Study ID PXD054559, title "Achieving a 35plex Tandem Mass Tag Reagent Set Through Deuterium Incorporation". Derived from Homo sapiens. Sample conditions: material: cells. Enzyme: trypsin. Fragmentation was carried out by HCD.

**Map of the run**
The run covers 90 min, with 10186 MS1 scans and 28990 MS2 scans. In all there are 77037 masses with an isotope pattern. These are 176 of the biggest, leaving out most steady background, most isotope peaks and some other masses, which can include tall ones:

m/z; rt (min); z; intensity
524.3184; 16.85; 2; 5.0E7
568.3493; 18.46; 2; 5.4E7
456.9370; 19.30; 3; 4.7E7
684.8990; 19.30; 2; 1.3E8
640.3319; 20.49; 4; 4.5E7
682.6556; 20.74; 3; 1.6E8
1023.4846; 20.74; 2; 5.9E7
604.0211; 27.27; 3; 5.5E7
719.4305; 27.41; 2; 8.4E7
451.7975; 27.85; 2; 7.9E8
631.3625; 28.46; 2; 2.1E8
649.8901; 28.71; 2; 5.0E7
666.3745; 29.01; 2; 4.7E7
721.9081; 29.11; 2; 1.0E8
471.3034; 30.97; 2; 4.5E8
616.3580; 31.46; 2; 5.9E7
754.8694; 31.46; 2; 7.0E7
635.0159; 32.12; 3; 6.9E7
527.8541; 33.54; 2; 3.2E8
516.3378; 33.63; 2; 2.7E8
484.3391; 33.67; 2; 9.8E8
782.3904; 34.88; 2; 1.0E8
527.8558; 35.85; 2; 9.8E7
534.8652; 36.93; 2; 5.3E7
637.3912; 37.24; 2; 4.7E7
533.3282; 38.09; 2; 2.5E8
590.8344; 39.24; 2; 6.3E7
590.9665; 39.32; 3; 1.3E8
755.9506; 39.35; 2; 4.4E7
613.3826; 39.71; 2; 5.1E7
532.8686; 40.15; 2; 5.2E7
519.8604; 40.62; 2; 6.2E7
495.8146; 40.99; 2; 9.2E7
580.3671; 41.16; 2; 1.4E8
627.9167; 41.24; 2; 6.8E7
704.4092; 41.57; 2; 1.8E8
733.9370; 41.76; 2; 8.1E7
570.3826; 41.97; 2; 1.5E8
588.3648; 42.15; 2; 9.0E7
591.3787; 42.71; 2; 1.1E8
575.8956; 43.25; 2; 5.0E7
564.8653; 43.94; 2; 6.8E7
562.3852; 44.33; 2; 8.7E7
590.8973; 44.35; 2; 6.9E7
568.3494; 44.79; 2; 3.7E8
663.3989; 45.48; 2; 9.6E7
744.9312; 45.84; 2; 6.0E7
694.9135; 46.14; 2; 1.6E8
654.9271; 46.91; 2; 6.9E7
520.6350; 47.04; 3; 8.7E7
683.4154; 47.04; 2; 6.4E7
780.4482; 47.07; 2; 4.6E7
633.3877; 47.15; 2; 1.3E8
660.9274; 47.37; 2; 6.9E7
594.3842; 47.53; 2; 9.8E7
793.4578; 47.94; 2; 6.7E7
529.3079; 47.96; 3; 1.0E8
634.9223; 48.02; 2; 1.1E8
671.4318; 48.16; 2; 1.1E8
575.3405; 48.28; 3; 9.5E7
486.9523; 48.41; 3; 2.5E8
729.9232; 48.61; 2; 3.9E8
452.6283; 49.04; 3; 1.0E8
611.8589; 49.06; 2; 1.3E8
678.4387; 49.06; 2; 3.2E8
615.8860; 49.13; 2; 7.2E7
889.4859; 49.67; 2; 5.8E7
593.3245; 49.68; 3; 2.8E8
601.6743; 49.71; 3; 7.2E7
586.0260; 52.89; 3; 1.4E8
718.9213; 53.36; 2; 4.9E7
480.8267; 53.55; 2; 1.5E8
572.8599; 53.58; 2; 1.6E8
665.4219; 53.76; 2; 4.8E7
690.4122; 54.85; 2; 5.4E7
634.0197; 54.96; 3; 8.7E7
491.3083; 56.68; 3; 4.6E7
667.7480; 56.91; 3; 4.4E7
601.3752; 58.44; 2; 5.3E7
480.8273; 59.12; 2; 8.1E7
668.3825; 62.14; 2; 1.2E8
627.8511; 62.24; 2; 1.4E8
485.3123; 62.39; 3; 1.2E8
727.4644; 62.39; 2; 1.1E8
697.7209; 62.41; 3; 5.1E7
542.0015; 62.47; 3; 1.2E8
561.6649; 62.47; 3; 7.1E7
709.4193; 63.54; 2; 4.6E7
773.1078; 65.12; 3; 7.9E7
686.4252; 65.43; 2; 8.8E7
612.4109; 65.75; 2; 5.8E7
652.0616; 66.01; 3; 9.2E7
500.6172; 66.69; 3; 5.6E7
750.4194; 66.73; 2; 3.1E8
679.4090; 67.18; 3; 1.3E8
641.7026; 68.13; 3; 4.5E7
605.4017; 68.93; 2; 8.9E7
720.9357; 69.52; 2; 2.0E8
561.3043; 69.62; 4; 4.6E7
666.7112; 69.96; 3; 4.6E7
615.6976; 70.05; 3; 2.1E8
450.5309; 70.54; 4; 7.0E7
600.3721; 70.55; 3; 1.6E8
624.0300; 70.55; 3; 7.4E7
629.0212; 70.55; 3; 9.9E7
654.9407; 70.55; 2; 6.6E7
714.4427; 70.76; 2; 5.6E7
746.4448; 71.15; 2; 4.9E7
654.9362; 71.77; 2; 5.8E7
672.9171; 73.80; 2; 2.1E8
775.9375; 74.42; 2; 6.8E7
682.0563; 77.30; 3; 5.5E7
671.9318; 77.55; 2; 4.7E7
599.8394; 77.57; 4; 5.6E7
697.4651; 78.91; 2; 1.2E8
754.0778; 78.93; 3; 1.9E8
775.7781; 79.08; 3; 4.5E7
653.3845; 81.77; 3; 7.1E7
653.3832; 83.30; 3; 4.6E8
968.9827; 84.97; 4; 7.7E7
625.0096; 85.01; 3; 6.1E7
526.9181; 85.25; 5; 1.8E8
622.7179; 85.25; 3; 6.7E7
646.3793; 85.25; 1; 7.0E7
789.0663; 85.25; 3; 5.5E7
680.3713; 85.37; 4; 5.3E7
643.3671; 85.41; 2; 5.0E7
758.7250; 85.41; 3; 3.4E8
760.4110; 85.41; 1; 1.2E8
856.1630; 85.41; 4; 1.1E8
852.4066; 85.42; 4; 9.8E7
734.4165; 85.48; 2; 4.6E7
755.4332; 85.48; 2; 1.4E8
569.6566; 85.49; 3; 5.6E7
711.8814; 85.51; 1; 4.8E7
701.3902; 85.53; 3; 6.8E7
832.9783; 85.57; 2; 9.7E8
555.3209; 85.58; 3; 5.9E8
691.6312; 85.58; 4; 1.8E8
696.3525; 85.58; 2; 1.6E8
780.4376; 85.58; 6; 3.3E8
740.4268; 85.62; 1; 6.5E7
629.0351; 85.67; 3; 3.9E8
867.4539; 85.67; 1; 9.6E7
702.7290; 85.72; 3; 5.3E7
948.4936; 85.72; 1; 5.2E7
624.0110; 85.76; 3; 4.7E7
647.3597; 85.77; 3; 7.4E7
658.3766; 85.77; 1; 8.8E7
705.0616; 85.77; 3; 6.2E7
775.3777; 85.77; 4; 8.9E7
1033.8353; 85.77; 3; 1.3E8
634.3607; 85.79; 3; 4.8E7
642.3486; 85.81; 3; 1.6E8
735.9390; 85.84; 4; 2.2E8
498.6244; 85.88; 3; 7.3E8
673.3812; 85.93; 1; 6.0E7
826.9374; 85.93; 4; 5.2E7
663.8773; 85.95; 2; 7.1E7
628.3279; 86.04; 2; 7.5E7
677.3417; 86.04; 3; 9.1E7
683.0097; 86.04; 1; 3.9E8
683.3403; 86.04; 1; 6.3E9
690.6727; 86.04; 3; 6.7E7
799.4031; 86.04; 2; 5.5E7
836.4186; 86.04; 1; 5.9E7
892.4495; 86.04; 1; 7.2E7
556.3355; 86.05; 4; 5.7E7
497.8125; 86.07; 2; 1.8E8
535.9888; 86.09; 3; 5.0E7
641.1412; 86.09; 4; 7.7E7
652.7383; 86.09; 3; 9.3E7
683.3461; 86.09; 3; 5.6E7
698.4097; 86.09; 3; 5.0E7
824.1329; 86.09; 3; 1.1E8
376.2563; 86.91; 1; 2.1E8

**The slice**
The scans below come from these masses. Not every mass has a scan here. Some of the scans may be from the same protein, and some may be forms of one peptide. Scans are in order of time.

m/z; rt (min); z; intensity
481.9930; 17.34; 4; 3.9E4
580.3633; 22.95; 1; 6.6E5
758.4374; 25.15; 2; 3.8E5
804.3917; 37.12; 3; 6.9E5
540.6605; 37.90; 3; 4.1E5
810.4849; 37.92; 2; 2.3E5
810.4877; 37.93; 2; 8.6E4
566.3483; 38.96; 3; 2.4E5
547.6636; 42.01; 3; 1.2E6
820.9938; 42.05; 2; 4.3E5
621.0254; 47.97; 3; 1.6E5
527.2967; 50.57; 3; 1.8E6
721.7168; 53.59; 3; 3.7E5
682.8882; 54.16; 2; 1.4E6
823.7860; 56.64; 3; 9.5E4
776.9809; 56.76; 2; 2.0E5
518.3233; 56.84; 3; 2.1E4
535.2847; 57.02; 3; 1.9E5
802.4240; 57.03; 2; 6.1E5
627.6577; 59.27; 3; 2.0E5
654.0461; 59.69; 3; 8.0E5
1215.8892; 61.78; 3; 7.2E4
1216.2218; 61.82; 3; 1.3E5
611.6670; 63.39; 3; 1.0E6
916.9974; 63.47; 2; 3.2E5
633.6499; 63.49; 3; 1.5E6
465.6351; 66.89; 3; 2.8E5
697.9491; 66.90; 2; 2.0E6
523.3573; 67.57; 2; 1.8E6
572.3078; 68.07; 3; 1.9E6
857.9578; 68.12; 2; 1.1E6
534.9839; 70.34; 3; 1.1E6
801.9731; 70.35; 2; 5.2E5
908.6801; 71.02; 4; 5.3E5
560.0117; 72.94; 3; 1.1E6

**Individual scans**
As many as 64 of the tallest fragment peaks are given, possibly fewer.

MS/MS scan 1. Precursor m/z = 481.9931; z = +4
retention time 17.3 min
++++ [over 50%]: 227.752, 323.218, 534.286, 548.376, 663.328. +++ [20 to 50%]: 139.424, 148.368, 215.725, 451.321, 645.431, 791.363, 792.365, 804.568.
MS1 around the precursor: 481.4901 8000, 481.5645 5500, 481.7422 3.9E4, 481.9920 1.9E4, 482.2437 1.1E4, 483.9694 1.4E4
Explained peaks:
451.32 → y1
548.38 → y2
645.43 → y3
323.22 → y3^2
534.29 → b3
663.33 → b4
792.37 → b5
What it could be:
- [TMTpro]-GGDEEENDEPPK[TMTpro] at M+1, 99%
Protein: Nuclear pore complex protein Nup50 (NUP50, Q9UKX7)

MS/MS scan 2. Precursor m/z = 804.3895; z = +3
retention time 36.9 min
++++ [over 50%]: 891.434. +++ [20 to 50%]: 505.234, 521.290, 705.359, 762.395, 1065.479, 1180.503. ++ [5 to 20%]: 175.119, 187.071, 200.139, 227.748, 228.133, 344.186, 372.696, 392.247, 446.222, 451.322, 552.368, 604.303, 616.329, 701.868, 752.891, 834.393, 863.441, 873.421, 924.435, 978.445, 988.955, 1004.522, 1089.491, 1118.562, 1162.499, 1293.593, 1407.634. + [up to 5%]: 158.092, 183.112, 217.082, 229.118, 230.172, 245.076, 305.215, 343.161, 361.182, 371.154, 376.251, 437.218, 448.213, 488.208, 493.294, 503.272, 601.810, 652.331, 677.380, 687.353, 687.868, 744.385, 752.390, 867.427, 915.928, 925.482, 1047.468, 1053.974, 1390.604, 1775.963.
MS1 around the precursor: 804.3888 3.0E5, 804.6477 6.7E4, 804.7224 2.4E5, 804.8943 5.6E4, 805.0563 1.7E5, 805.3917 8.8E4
Explained peaks:
175.12 → y1
361.18 → y3
448.21 → y4
505.23 → y5
604.30 → y6
705.36 → y7
834.39 → y8
978.45 → y10
1065.48 → y11
1180.50 → y12
1293.59 → y13
1407.63 → y14
392.25 → b1
521.29 → b2
762.40 → b5
891.43 → b6
1004.52 → b7
1118.56 → b8
158.09 → y1-NH3
488.21 → y5-NH3
1047.47 → y11-H2O
1162.50 → y12-H2O
1390.60 → y14-NH3
503.27 → b2-H2O
744.39 → b5-H2O
873.42 → b6-H2O
493.29 → a2
863.44 → a6
187.07 → internal GE
200.14 → internal IN-CO
228.13 → internal IN
229.12 → internal ID
343.16 → internal NID
371.15 → internal EPSG
305.22 → cleaved tag
What it could be:
- [TMTpro]-SEPSGEINIDSSGETVGSGER, 99%
Protein: Condensin-2 complex subunit D3 (NCAPD3, P42695)

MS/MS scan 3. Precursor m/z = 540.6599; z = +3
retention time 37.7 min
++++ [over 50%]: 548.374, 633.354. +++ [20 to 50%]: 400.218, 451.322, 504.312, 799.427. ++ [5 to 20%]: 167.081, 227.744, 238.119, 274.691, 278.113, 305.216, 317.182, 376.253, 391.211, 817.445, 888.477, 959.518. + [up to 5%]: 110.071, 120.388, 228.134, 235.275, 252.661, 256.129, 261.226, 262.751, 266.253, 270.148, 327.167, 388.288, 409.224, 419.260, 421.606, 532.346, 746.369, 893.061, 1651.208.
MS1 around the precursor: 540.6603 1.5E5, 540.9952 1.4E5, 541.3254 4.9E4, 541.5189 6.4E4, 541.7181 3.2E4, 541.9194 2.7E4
Explained peaks:
451.32 → y1
548.37 → y2
274.69 → y2^2
376.25 → b1
504.31 → b2
633.35 → b3
817.45 → b5
888.48 → b6
959.52 → b7
799.43 → b5-H2O
238.12 → internal PSA-H2O
256.13 → internal PSA
327.17 → internal PSAA
305.22 → cleaved tag
What it could be:
- [TMTpro]-AQEPSAAIPK[TMTpro], 99%
Protein: Splicing factor 3A subunit 1 (SF3A1, Q15459)

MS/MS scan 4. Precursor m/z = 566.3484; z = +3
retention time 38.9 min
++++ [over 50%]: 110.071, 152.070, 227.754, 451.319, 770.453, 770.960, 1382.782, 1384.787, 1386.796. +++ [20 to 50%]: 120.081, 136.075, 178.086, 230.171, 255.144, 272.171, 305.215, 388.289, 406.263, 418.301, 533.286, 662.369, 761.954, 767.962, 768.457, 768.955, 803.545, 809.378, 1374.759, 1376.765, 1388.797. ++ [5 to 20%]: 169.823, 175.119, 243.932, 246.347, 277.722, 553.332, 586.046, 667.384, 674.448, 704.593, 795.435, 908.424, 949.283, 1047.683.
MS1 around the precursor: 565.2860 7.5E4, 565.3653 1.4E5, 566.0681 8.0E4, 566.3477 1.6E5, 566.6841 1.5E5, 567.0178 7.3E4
Explained peaks:
175.12 → y1
272.17 → y2
803.55 → y4
406.26 → b1
553.33 → b2
667.38 → b3
795.44 → b4
255.14 → y2-NH3
120.08 → F immonium
305.22 → cleaved tag
What it could be:
- [TMTpro]-TFNQVVK[TMTpro]PR, 99%
Protein: G-patch domain and KOW motifs-containing protein (GPKOW, Q92917)

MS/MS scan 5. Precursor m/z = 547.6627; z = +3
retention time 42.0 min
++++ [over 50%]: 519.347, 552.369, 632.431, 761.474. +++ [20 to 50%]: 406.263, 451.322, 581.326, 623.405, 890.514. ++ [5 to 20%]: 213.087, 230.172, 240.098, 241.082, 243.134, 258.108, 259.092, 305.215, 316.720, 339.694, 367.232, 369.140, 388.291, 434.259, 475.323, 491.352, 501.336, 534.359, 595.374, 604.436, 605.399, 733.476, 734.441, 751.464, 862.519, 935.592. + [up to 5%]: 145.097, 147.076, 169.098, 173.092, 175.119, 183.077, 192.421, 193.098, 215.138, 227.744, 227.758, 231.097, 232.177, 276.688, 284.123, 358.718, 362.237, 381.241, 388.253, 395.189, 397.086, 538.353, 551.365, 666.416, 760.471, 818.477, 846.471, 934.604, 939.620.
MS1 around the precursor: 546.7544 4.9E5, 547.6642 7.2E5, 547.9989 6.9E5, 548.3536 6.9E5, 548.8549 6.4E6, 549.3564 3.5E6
Explained peaks:
451.32 → y1
552.37 → y2
276.69 → y2^2
623.41 → y3
751.46 → y4
406.26 → b1
519.35 → b2
632.43 → b3
761.47 → b4
890.51 → b5
534.36 → y2-H2O
605.40 → y3-H2O
734.44 → y4-NH3
367.23 → y4-H2O^2
501.34 → b2-H2O
491.35 → a2
604.44 → a3
733.48 → a4
862.52 → a5
145.10 → internal AT-CO
173.09 → internal AT
215.14 → internal IE-CO
231.10 → internal EE-CO
240.10 → internal EQ-H2O
241.08 → internal EE-H2O
243.13 → internal IE
258.11 → internal EQ
259.09 → internal EE
305.22 → cleaved tag
What it could be:
- [TMTpro]-TIIEEQATK[TMTpro], 99%
Protein: Nuclear receptor-binding factor 2 (NRBF2, Q96F24)

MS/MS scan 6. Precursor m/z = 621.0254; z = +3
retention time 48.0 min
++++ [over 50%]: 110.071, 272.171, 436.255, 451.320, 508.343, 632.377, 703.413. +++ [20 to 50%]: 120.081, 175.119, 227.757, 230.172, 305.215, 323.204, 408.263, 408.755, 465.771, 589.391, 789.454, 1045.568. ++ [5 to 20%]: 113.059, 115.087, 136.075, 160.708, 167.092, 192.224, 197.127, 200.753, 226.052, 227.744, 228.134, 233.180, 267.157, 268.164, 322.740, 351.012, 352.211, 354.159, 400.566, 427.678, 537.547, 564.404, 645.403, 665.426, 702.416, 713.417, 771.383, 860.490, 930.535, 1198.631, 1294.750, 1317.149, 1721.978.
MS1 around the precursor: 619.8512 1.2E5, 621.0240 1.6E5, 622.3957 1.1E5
Explained peaks:
451.32 → y1
508.34 → y2
645.40 → y3
323.20 → y3^2
702.42 → y4
789.45 → y5
860.49 → y6
1045.57 → y9
713.42 → y13^2
436.26 → b1
632.38 → b3
703.41 → b4
930.54 → b7
408.26 → a1
197.13 → internal PV
228.13 → internal LGG
268.16 → internal PVA
110.07 → H immonium
305.22 → cleaved tag
What it could be:
- [TMTpro]-MPVALGGAASGHGK[TMTpro], 99%
Protein: Axin-1 (AXIN1, O15169)

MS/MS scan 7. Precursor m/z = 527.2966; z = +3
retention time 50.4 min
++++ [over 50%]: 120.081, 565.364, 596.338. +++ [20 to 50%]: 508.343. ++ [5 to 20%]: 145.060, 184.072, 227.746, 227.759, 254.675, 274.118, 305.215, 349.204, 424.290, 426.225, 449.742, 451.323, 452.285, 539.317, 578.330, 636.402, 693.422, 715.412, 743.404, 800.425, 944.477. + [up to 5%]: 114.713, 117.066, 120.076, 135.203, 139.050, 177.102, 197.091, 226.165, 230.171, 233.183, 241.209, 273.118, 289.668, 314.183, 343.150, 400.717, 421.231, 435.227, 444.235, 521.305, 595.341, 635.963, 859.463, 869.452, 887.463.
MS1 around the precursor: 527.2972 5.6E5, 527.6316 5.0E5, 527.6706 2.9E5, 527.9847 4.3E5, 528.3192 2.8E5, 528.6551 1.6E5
Explained peaks:
451.32 → y1
226.17 → y1^2
508.34 → y2
254.68 → y2^2
565.36 → y3
636.40 → y4
693.42 → y5
452.29 → b1
539.32 → b2
596.34 → b3
743.40 → b4
800.43 → b5
887.46 → b6
944.48 → b7
521.31 → b2-H2O
578.33 → b3-H2O
869.45 → b6-H2O
424.29 → a1
715.41 → a4
859.46 → a6
117.07 → internal SG-CO
145.06 → internal SG
273.12 → internal GSGA
120.08 → F immonium
305.22 → cleaved tag
What it could be:
- [TMTpro]-FSGFGSGAGGK[TMTpro], 99%
Protein: Nuclear pore complex protein Nup50 (NUP50, Q9UKX7)

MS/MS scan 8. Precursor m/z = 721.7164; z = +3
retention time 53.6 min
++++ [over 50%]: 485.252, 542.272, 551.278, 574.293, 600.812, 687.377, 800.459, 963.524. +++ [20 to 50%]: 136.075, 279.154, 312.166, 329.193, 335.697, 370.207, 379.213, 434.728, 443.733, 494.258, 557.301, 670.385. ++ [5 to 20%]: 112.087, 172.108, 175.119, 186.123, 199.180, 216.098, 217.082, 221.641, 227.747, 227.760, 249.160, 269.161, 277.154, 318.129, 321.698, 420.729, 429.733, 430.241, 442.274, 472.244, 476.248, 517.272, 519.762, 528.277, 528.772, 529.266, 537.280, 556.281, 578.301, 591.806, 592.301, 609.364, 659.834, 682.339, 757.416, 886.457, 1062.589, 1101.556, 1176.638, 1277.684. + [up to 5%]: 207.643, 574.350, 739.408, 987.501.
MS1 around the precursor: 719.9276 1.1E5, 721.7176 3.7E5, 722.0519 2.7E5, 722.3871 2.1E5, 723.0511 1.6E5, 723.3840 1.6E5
Explained peaks:
175.12 → y1
329.19 → y3
430.24 → y4
517.27 → y5
574.29 → y6
687.38 → y7
800.46 → y8
963.52 → y9
1062.59 → y10
1176.64 → y11
1277.68 → y12
442.27 → b1
221.64 → b1^2
557.30 → b2
279.15 → b2^2
670.39 → b3
335.70 → b3^2
757.42 → b4
379.21 → b4^2
886.46 → b5
443.73 → b5^2
987.50 → b6
494.26 → b6^2
1101.56 → b7
551.28 → b7^2
600.81 → b8^2
682.34 → b9^2
312.17 → y3-NH3
556.28 → y6-H2O
739.41 → b4-H2O
370.21 → b4-H2O^2
434.73 → b5-H2O^2
485.25 → b6-H2O^2
542.27 → b7-H2O^2
591.81 → b8-H2O^2
592.30 → b8-NH3^2
216.10 → internal TN
217.08 → internal SE
249.16 → internal YL-CO
277.15 → internal YL
318.13 → internal SET
112.09 → R-NH3 immonium
136.08 → Y immonium
What it could be:
- [TMTpro]-HDLSETNVYLIGSTPGR, 99%
Protein: Tyrosyl-DNA phosphodiesterase 1 (TDP1, Q9NUW8)

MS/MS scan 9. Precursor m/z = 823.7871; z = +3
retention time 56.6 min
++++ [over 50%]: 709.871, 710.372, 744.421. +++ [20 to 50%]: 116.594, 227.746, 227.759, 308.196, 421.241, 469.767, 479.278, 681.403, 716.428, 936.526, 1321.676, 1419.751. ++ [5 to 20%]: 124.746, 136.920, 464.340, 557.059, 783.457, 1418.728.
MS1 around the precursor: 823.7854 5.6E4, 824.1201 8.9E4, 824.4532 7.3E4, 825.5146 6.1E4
Explained peaks:
681.40 → y6
936.53 → y9
1321.68 → y14
1418.73 → y15
709.87 → y15^2
479.28 → b2
744.42 → b5
716.43 → a5
308.20 → internal PPL
710.37 → y15^2 13C
What it could be:
- [TMTpro]-SSPPAPPLPPGSGSPGTPQALPR, 90%
Protein: SH3 domain-binding protein 1 (SH3BP1, Q9Y3L3)

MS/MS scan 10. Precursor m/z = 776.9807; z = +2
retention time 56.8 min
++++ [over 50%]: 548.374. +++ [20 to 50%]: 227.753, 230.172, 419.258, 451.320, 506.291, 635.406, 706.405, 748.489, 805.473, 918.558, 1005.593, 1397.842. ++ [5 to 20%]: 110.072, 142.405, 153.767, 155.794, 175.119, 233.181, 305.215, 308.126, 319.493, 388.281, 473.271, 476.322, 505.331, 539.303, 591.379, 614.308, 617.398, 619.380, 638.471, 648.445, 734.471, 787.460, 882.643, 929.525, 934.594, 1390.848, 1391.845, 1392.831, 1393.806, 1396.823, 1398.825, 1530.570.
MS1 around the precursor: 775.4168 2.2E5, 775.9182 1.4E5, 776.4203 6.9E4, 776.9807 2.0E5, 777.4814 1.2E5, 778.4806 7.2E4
Explained peaks:
451.32 → y1
548.37 → y2
635.41 → y3
748.49 → y4
934.59 → y6
419.26 → b1
506.29 → b2
619.38 → b3
706.41 → b4
805.47 → b5
918.56 → b6
1005.59 → b7
617.40 → y3-H2O
787.46 → b5-H2O
591.38 → a3
305.22 → cleaved tag
What it could be:
- [TMTpro]-NSLSVLSPK[TMTpro], 99%
Protein: Volume-regulated anion channel subunit LRRC8C (LRRC8C, Q8TDW0)

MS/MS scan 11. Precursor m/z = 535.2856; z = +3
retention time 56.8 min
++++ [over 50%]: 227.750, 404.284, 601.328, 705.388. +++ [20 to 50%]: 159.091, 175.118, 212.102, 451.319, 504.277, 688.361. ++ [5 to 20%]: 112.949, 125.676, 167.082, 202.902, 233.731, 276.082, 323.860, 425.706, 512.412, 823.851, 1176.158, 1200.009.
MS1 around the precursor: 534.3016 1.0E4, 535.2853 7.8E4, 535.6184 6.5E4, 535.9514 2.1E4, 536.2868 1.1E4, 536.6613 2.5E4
Explained peaks:
175.12 → y1
504.28 → y4
601.33 → y5
688.36 → y6
404.28 → b1
705.39 → b3
212.10 → internal PN
159.09 → W immonium
What it could be:
- [TMTpro]-VWDPNSPLTDR, 99%
Protein: Metastasis-associated protein MTA3 (MTA3, Q9BTC8)

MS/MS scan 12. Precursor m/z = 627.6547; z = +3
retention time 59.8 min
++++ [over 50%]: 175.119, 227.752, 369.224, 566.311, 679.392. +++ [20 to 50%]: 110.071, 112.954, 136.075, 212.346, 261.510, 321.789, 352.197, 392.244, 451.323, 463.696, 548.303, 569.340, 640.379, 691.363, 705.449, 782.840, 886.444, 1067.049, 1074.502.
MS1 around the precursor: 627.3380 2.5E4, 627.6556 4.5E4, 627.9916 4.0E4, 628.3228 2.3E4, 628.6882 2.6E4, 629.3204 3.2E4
Explained peaks:
175.12 → y1
369.22 → y3
569.34 → y5
640.38 → y6
886.44 → y8
1074.50 → y10
392.24 → b1
566.31 → b3
679.39 → b4
352.20 → y3-NH3
548.30 → b3-H2O
What it could be:
- [TMTpro]-SSSLQGMDMASLPPR, 99%
Protein: pre-mRNA 3' end processing protein WDR33 (WDR33, Q9C0J8)

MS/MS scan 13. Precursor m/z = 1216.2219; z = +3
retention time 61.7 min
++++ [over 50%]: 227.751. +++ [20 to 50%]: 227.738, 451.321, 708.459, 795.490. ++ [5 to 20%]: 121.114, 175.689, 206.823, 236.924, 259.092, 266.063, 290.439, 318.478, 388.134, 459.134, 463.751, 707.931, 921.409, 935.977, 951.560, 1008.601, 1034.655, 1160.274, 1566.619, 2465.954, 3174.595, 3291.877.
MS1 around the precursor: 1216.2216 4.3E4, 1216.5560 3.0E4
Explained peaks:
451.32 → y1
708.46 → y4
795.49 → y5
1008.60 → y8
921.41 → b6
1566.62 → b11
388.13 → internal EEE
What it could be:
- [TMTpro]-EGDGEEEEEEEVEEEEQEAQGGVSGSLK[TMTpro] at M+1, 55%
- another sequence or form, 45%
Protein: Bromodomain and PHD finger-containing protein 3 (BRPF3, Q9ULD4), if the peptide is right

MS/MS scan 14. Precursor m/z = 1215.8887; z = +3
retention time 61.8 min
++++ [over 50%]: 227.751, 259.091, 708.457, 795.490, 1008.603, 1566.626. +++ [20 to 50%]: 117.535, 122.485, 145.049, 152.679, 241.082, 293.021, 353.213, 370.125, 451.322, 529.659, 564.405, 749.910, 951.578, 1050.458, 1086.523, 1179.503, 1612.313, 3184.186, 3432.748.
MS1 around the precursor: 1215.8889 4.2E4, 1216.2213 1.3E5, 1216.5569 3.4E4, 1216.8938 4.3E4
Explained peaks:
451.32 → y1
564.41 → y2
708.46 → y4
795.49 → y5
951.58 → y7
1008.60 → y8
1050.46 → b7
1179.50 → b8
1566.63 → b11
241.08 → internal EE-H2O
259.09 → internal EE
What it could be:
- [TMTpro]-EGDGEEEEEEEVEEEEQEAQGGVSGSLK[TMTpro], 90%
Protein: Bromodomain and PHD finger-containing protein 3 (BRPF3, Q9ULD4)

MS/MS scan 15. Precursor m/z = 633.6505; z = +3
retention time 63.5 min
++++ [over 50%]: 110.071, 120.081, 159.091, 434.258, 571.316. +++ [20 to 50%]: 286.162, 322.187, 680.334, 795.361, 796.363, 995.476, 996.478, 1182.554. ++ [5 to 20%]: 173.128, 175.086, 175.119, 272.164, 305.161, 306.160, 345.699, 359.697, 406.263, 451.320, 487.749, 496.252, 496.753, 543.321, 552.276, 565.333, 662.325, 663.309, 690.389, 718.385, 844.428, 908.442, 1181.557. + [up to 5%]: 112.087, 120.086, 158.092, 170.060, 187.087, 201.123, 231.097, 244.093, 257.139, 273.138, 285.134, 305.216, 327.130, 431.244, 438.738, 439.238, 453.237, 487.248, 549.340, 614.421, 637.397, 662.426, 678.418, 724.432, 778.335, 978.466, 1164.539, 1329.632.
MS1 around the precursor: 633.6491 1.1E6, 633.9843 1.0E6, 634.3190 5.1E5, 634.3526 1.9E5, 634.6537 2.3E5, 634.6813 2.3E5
Explained peaks:
175.12 → y1
322.19 → y2
552.28 → y4
680.33 → y5
795.36 → y6
908.44 → y7
995.48 → y8
1181.56 → y9
434.26 → b1
571.32 → b2
286.16 → b2^2
718.39 → b3
359.70 → b3^2
496.25 → b5^2
158.09 → y1-NH3
305.16 → y2-NH3
662.33 → y5-H2O
663.31 → y5-NH3
778.34 → y6-NH3
1164.54 → y9-NH3
487.25 → b5-H2O^2
406.26 → a1
543.32 → a2
690.39 → a3
173.13 → internal SI-CO
201.12 → internal SI
231.10 → internal TE
244.09 → internal DQ
257.14 → internal HF-CO
285.13 → internal HF
110.07 → H immonium
112.09 → R-NH3 immonium
120.08 → F immonium
159.09 → W immonium
305.22 → cleaved tag
796.36 → y6 13C
996.48 → y8 13C
What it could be:
- [TMTpro]-EHFWSIDQTEFR, 99%
Protein: Myoferlin (MYOF, Q9NZM1)

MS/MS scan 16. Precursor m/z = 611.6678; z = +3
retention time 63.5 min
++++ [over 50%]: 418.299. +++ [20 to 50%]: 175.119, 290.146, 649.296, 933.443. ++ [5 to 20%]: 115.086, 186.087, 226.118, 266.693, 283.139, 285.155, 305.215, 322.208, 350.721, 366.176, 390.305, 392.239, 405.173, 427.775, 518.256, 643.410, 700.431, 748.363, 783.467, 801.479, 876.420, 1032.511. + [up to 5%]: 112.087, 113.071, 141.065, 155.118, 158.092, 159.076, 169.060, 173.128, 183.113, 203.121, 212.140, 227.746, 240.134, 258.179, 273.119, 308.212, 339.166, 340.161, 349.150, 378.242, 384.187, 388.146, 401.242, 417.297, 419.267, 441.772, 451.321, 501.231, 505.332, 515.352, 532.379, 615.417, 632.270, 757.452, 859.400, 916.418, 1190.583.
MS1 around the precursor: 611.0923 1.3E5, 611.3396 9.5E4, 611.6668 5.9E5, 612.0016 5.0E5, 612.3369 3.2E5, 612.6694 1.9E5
Explained peaks:
175.12 → y1
290.15 → y2
405.17 → y3
518.26 → y4
649.30 → y5
748.36 → y6
876.42 → y7
933.44 → y8
1032.51 → y9
1190.58 → y11
418.30 → b1
515.35 → b2
643.41 → b3
700.43 → b4
801.48 → b5
158.09 → y1-NH3
273.12 → y2-NH3
388.15 → y3-NH3
501.23 → y4-NH3
632.27 → y5-NH3
366.18 → y6-NH3^2
859.40 → y7-NH3
916.42 → y8-NH3
783.47 → b5-H2O
390.31 → a1
615.42 → a3
141.07 → internal GT-H2O
159.08 → internal GT
186.09 → internal QG
226.12 → internal PQ
283.14 → internal PQG
285.16 → internal VGQ
384.19 → internal PQGT
112.09 → R-NH3 immonium
305.22 → cleaved tag
What it could be:
- [TMTpro]-IPQGTVGQVMLDDR, 99%
Protein: Nucleoporin NUP188 (NUP188, Q5SRE5)

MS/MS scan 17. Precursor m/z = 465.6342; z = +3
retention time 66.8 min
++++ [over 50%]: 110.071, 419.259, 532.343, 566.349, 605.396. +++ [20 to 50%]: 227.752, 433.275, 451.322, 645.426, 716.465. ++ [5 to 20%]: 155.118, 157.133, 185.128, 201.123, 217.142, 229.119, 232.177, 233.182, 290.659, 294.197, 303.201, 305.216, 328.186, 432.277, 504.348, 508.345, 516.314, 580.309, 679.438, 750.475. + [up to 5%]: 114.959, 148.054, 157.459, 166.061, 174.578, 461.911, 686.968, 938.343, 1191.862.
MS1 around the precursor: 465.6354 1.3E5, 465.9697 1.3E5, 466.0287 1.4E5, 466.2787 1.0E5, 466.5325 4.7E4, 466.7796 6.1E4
Explained peaks:
451.32 → y1
566.35 → y2
679.44 → y3
750.48 → y4
432.28 → y5^2
419.26 → b1
532.34 → b2
645.43 → b3
716.47 → b4
504.35 → a2
157.13 → internal LA-CO
185.13 → internal LA
201.12 → internal LD-CO
229.12 → internal LD
305.22 → cleaved tag
What it could be:
- [TMTpro]-NLLALDK[TMTpro], 99%
Protein: Myoferlin (MYOF, Q9NZM1)

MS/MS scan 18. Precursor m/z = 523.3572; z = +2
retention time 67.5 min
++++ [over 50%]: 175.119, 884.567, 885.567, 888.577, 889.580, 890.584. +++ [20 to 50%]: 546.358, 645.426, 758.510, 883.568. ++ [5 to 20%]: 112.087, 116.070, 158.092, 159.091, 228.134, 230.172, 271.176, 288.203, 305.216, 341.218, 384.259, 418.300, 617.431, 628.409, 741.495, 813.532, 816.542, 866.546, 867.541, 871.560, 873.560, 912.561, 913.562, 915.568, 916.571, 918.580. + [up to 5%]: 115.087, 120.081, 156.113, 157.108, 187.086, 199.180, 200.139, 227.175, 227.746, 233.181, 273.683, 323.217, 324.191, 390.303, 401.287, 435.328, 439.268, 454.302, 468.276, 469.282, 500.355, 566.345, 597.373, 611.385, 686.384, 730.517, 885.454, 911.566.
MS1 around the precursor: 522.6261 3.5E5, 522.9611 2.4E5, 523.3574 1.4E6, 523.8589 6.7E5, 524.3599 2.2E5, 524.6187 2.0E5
Explained peaks:
175.12 → y1
288.20 → y2
401.29 → y3
500.36 → y4
628.41 → y6
418.30 → b1
546.36 → b3
645.43 → b4
758.51 → b5
157.11 → y1-H2O
158.09 → y1-NH3
271.18 → y2-NH3
384.26 → y3-NH3
611.39 → y6-NH3
390.30 → a1
617.43 → a4
730.52 → a5
228.13 → internal GAV
341.22 → internal GAVI
112.09 → R-NH3 immonium
305.22 → cleaved tag
What it could be:
- [TMTpro]-LGAVILR, 95%
Protein: Polycystin-1 (PKD1, P98161)

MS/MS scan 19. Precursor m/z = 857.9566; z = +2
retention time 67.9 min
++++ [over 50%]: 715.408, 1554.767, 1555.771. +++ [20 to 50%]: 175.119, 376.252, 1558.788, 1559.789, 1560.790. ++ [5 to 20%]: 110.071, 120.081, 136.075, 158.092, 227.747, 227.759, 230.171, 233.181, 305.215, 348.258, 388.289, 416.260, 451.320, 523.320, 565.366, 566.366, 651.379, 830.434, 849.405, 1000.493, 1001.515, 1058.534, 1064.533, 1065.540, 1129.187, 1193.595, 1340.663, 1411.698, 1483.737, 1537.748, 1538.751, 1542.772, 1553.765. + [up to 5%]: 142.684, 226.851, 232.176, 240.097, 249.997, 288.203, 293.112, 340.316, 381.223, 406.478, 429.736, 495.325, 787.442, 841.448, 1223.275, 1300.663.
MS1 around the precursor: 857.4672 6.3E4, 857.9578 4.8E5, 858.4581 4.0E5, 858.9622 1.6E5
Explained peaks:
175.12 → y1
288.20 → y2
416.26 → y3
715.41 → y6
830.43 → y7
1064.53 → y9
376.25 → b1
523.32 → b2
651.38 → b3
158.09 → y1-NH3
348.26 → a1
495.33 → a2
120.08 → F immonium
136.08 → Y immonium
305.22 → cleaved tag
What it could be:
- [TMTpro]-AFQYADGLEQLR, 99%
Protein: Deoxyhypusine hydroxylase (DOHH, Q9BU89)

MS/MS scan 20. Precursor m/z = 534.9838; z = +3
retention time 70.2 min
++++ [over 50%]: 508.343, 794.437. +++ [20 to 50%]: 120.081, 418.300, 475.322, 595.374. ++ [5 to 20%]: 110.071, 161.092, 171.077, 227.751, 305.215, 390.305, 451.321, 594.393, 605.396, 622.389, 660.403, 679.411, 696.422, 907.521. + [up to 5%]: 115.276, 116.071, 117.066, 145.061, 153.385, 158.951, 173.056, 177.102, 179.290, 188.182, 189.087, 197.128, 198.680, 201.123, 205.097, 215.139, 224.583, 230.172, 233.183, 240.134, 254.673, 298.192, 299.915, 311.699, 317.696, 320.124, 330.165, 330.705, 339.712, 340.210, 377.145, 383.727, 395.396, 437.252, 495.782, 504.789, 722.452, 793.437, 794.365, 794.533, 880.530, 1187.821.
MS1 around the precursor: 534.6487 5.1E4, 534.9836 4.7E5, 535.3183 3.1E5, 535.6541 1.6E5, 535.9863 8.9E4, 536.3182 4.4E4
Explained peaks:
451.32 → y1
508.34 → y2
254.67 → y2^2
595.37 → y3
298.19 → y3^2
696.42 → y4
418.30 → b1
475.32 → b2
622.39 → b3
679.41 → b4
794.44 → b5
907.52 → b6
339.71 → y4-H2O^2
390.31 → a1
594.39 → a3
117.07 → internal SG-CO
145.06 → internal SG
161.09 → internal TS-CO
171.08 → internal TS-H2O
173.06 → internal GD
177.10 → internal GF-CO
189.09 → internal TS
197.13 → internal LT-H2O
205.10 → internal GF
215.14 → internal LT
320.12 → internal FGD
330.17 → internal DLT
377.15 → internal GFGD
120.08 → F immonium
305.22 → cleaved tag
What it could be:
- [TMTpro]-LGFGDLTSGK[TMTpro], 99%
Protein: Cytochrome c oxidase assembly protein COX19 (COX19, Q49B96)

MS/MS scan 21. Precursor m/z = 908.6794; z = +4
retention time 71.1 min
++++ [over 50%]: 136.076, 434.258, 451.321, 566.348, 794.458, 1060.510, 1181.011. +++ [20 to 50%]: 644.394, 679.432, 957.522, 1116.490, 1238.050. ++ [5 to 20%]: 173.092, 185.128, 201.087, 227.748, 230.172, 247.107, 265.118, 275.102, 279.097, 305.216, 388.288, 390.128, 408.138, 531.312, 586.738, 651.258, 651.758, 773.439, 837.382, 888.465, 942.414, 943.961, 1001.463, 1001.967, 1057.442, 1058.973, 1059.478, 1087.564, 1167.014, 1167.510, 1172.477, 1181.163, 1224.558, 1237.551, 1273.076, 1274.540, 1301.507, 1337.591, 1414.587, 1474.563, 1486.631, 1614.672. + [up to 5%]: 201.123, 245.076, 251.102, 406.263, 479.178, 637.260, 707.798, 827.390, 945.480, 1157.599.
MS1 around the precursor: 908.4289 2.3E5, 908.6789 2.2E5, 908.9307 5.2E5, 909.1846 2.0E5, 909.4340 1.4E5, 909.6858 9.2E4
Explained peaks:
451.32 → y1
566.35 → y2
679.43 → y3
794.46 → y4
957.52 → y5
1157.60 → y7
434.26 → b1
531.31 → b2
644.39 → b3
773.44 → b4
888.47 → b5
945.48 → b6
1060.51 → b7
943.96 → b14^2
1001.46 → b15^2
1058.97 → b16^2
1116.49 → b17^2
1181.01 → b18^2
1237.55 → b19^2
1273.08 → b20^2
1337.59 → b21^2
406.26 → a1
173.09 → internal AE-CO
185.13 → internal LA
201.09 → internal AE
245.08 → internal ED
251.10 → internal YD-CO
279.10 → internal YD
390.13 → internal EYD-H2O
408.14 → internal EYD
479.18 → internal AEYD
136.08 → Y immonium
305.22 → cleaved tag
1001.97 → b15^2 13C
1059.48 → b16^2 13C
1238.05 → b19^2 13C
What it could be:
- [TMTpro]-EPLEDGDPEDDRTLDDDELAEYDLDK[TMTpro] at M+1, 99%
Protein: Periodic tryptophan protein 1 homolog (PWP1, Q13610)

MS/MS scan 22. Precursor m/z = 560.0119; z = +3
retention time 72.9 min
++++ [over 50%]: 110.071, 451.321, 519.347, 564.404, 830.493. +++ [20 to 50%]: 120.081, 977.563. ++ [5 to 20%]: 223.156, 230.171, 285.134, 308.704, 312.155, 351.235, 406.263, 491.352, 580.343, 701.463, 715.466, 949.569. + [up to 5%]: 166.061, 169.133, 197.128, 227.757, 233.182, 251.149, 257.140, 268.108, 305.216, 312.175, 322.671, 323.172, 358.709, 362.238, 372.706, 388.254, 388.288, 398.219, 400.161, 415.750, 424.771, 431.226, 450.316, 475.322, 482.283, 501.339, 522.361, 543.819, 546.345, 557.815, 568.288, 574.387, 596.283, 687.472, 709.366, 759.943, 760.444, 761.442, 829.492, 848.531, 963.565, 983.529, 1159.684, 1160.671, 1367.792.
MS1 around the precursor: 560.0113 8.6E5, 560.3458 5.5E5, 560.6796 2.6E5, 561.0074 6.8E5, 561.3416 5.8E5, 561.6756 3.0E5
Explained peaks:
451.32 → y1
564.40 → y2
701.46 → y3
351.24 → y3^2
848.53 → y4
424.77 → y4^2
963.57 → y5
482.28 → y5^2
1159.68 → y7
580.34 → y7^2
406.26 → b1
519.35 → b2
715.47 → b4
830.49 → b5
977.56 → b6
557.82 → b7^2
501.34 → b2-H2O
491.35 → a2
687.47 → a4
949.57 → a6
169.13 → internal PV-CO
197.13 → internal PV
223.16 → internal HI-CO
251.15 → internal HI
257.14 → internal FH-CO
285.13 → internal FH
312.16 → internal PVD
398.22 → internal FHI
400.16 → internal DFH
596.28 → internal PVDFH
709.37 → internal PVDFHI
110.07 → H immonium
120.08 → F immonium
305.22 → cleaved tag
What it could be:
- [TMTpro]-TLPVDFHIK[TMTpro], 99%
Protein: Lethal(3)malignant brain tumor-like protein 2 (L3MBTL2, Q969R5)

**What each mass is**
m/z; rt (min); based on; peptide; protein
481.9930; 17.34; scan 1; [TMTpro]-GGDEEENDEPPK[TMTpro] at M+1; NUP50
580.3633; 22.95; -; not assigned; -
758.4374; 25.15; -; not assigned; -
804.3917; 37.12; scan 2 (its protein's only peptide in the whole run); [TMTpro]-SEPSGEINIDSSGETVGSGER; NCAPD3 (rests on one peptide)
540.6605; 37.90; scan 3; [TMTpro]-AQEPSAAIPK[TMTpro]; SF3A1
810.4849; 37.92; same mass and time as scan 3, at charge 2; [TMTpro]-AQEPSAAIPK[TMTpro]; SF3A1
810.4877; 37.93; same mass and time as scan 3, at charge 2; [TMTpro]-AQEPSAAIPK[TMTpro]; SF3A1
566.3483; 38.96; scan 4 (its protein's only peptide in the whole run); [TMTpro]-TFNQVVK[TMTpro]PR; GPKOW (rests on one peptide)
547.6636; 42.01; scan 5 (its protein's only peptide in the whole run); [TMTpro]-TIIEEQATK[TMTpro]; NRBF2 (rests on one peptide)
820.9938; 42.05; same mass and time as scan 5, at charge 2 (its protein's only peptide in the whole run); [TMTpro]-TIIEEQATK[TMTpro]; NRBF2 (rests on one peptide)
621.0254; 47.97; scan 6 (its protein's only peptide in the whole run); [TMTpro]-MPVALGGAASGHGK[TMTpro]; AXIN1 (rests on one peptide)
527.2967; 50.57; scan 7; [TMTpro]-FSGFGSGAGGK[TMTpro]; NUP50
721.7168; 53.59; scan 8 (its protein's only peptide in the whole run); [TMTpro]-HDLSETNVYLIGSTPGR; TDP1 (rests on one peptide)
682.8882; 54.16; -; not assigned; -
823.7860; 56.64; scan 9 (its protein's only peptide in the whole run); [TMTpro]-SSPPAPPLPPGSGSPGTPQALPR; SH3BP1 (rests on one peptide)
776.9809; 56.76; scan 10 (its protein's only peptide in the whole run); [TMTpro]-NSLSVLSPK[TMTpro]; LRRC8C (rests on one peptide)
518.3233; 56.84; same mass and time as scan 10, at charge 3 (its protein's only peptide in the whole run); [TMTpro]-NSLSVLSPK[TMTpro]; LRRC8C (rests on one peptide)
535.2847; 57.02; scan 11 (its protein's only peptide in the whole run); [TMTpro]-VWDPNSPLTDR; MTA3 (rests on one peptide)
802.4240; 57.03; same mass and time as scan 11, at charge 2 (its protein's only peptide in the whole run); [TMTpro]-VWDPNSPLTDR; MTA3 (rests on one peptide)
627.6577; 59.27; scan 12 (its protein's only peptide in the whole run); [TMTpro]-SSSLQGMDMASLPPR; WDR33 (rests on one peptide)
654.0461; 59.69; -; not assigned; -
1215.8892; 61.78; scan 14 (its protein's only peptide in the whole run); [TMTpro]-EGDGEEEEEEEVEEEEQEAQGGVSGSLK[TMTpro]; BRPF3 (rests on one peptide)
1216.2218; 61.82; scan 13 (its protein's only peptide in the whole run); [TMTpro]-EGDGEEEEEEEVEEEEQEAQGGVSGSLK[TMTpro] at M+1 (uncertain); BRPF3, if the peptide is right (rests on one peptide)
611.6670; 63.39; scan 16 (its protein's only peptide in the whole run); [TMTpro]-IPQGTVGQVMLDDR; NUP188 (rests on one peptide)
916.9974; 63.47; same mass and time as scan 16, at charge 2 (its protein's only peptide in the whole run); [TMTpro]-IPQGTVGQVMLDDR; NUP188 (rests on one peptide)
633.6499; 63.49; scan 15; [TMTpro]-EHFWSIDQTEFR; MYOF
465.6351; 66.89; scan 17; [TMTpro]-NLLALDK[TMTpro]; MYOF
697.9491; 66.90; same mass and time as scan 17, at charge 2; [TMTpro]-NLLALDK[TMTpro]; MYOF
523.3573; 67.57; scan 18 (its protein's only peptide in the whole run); [TMTpro]-LGAVILR; PKD1 (rests on one peptide)
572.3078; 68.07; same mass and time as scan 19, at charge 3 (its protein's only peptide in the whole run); [TMTpro]-AFQYADGLEQLR; DOHH (rests on one peptide)
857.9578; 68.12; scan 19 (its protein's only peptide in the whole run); [TMTpro]-AFQYADGLEQLR; DOHH (rests on one peptide)
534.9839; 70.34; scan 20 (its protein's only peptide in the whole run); [TMTpro]-LGFGDLTSGK[TMTpro]; COX19 (rests on one peptide)
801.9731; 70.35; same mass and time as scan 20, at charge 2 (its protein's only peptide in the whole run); [TMTpro]-LGFGDLTSGK[TMTpro]; COX19 (rests on one peptide)
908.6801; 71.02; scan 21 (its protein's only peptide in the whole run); [TMTpro]-EPLEDGDPEDDRTLDDDELAEYDLDK[TMTpro] at M+1; PWP1 (rests on one peptide)
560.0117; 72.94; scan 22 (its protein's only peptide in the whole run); [TMTpro]-TLPVDFHIK[TMTpro]; L3MBTL2 (rests on one peptide)

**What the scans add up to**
- Scans 1 and 7: 2 peptides of Nuclear pore complex protein Nup50 (NUP50, Q9UKX7). These scans cover residues 73-83 and 335-346 of its 468 residues.
- Scans 15 and 17: 2 peptides of Myoferlin (MYOF, Q9NZM1). These scans cover residues 1150-1156 and 1867-1878 of its 2061 residues.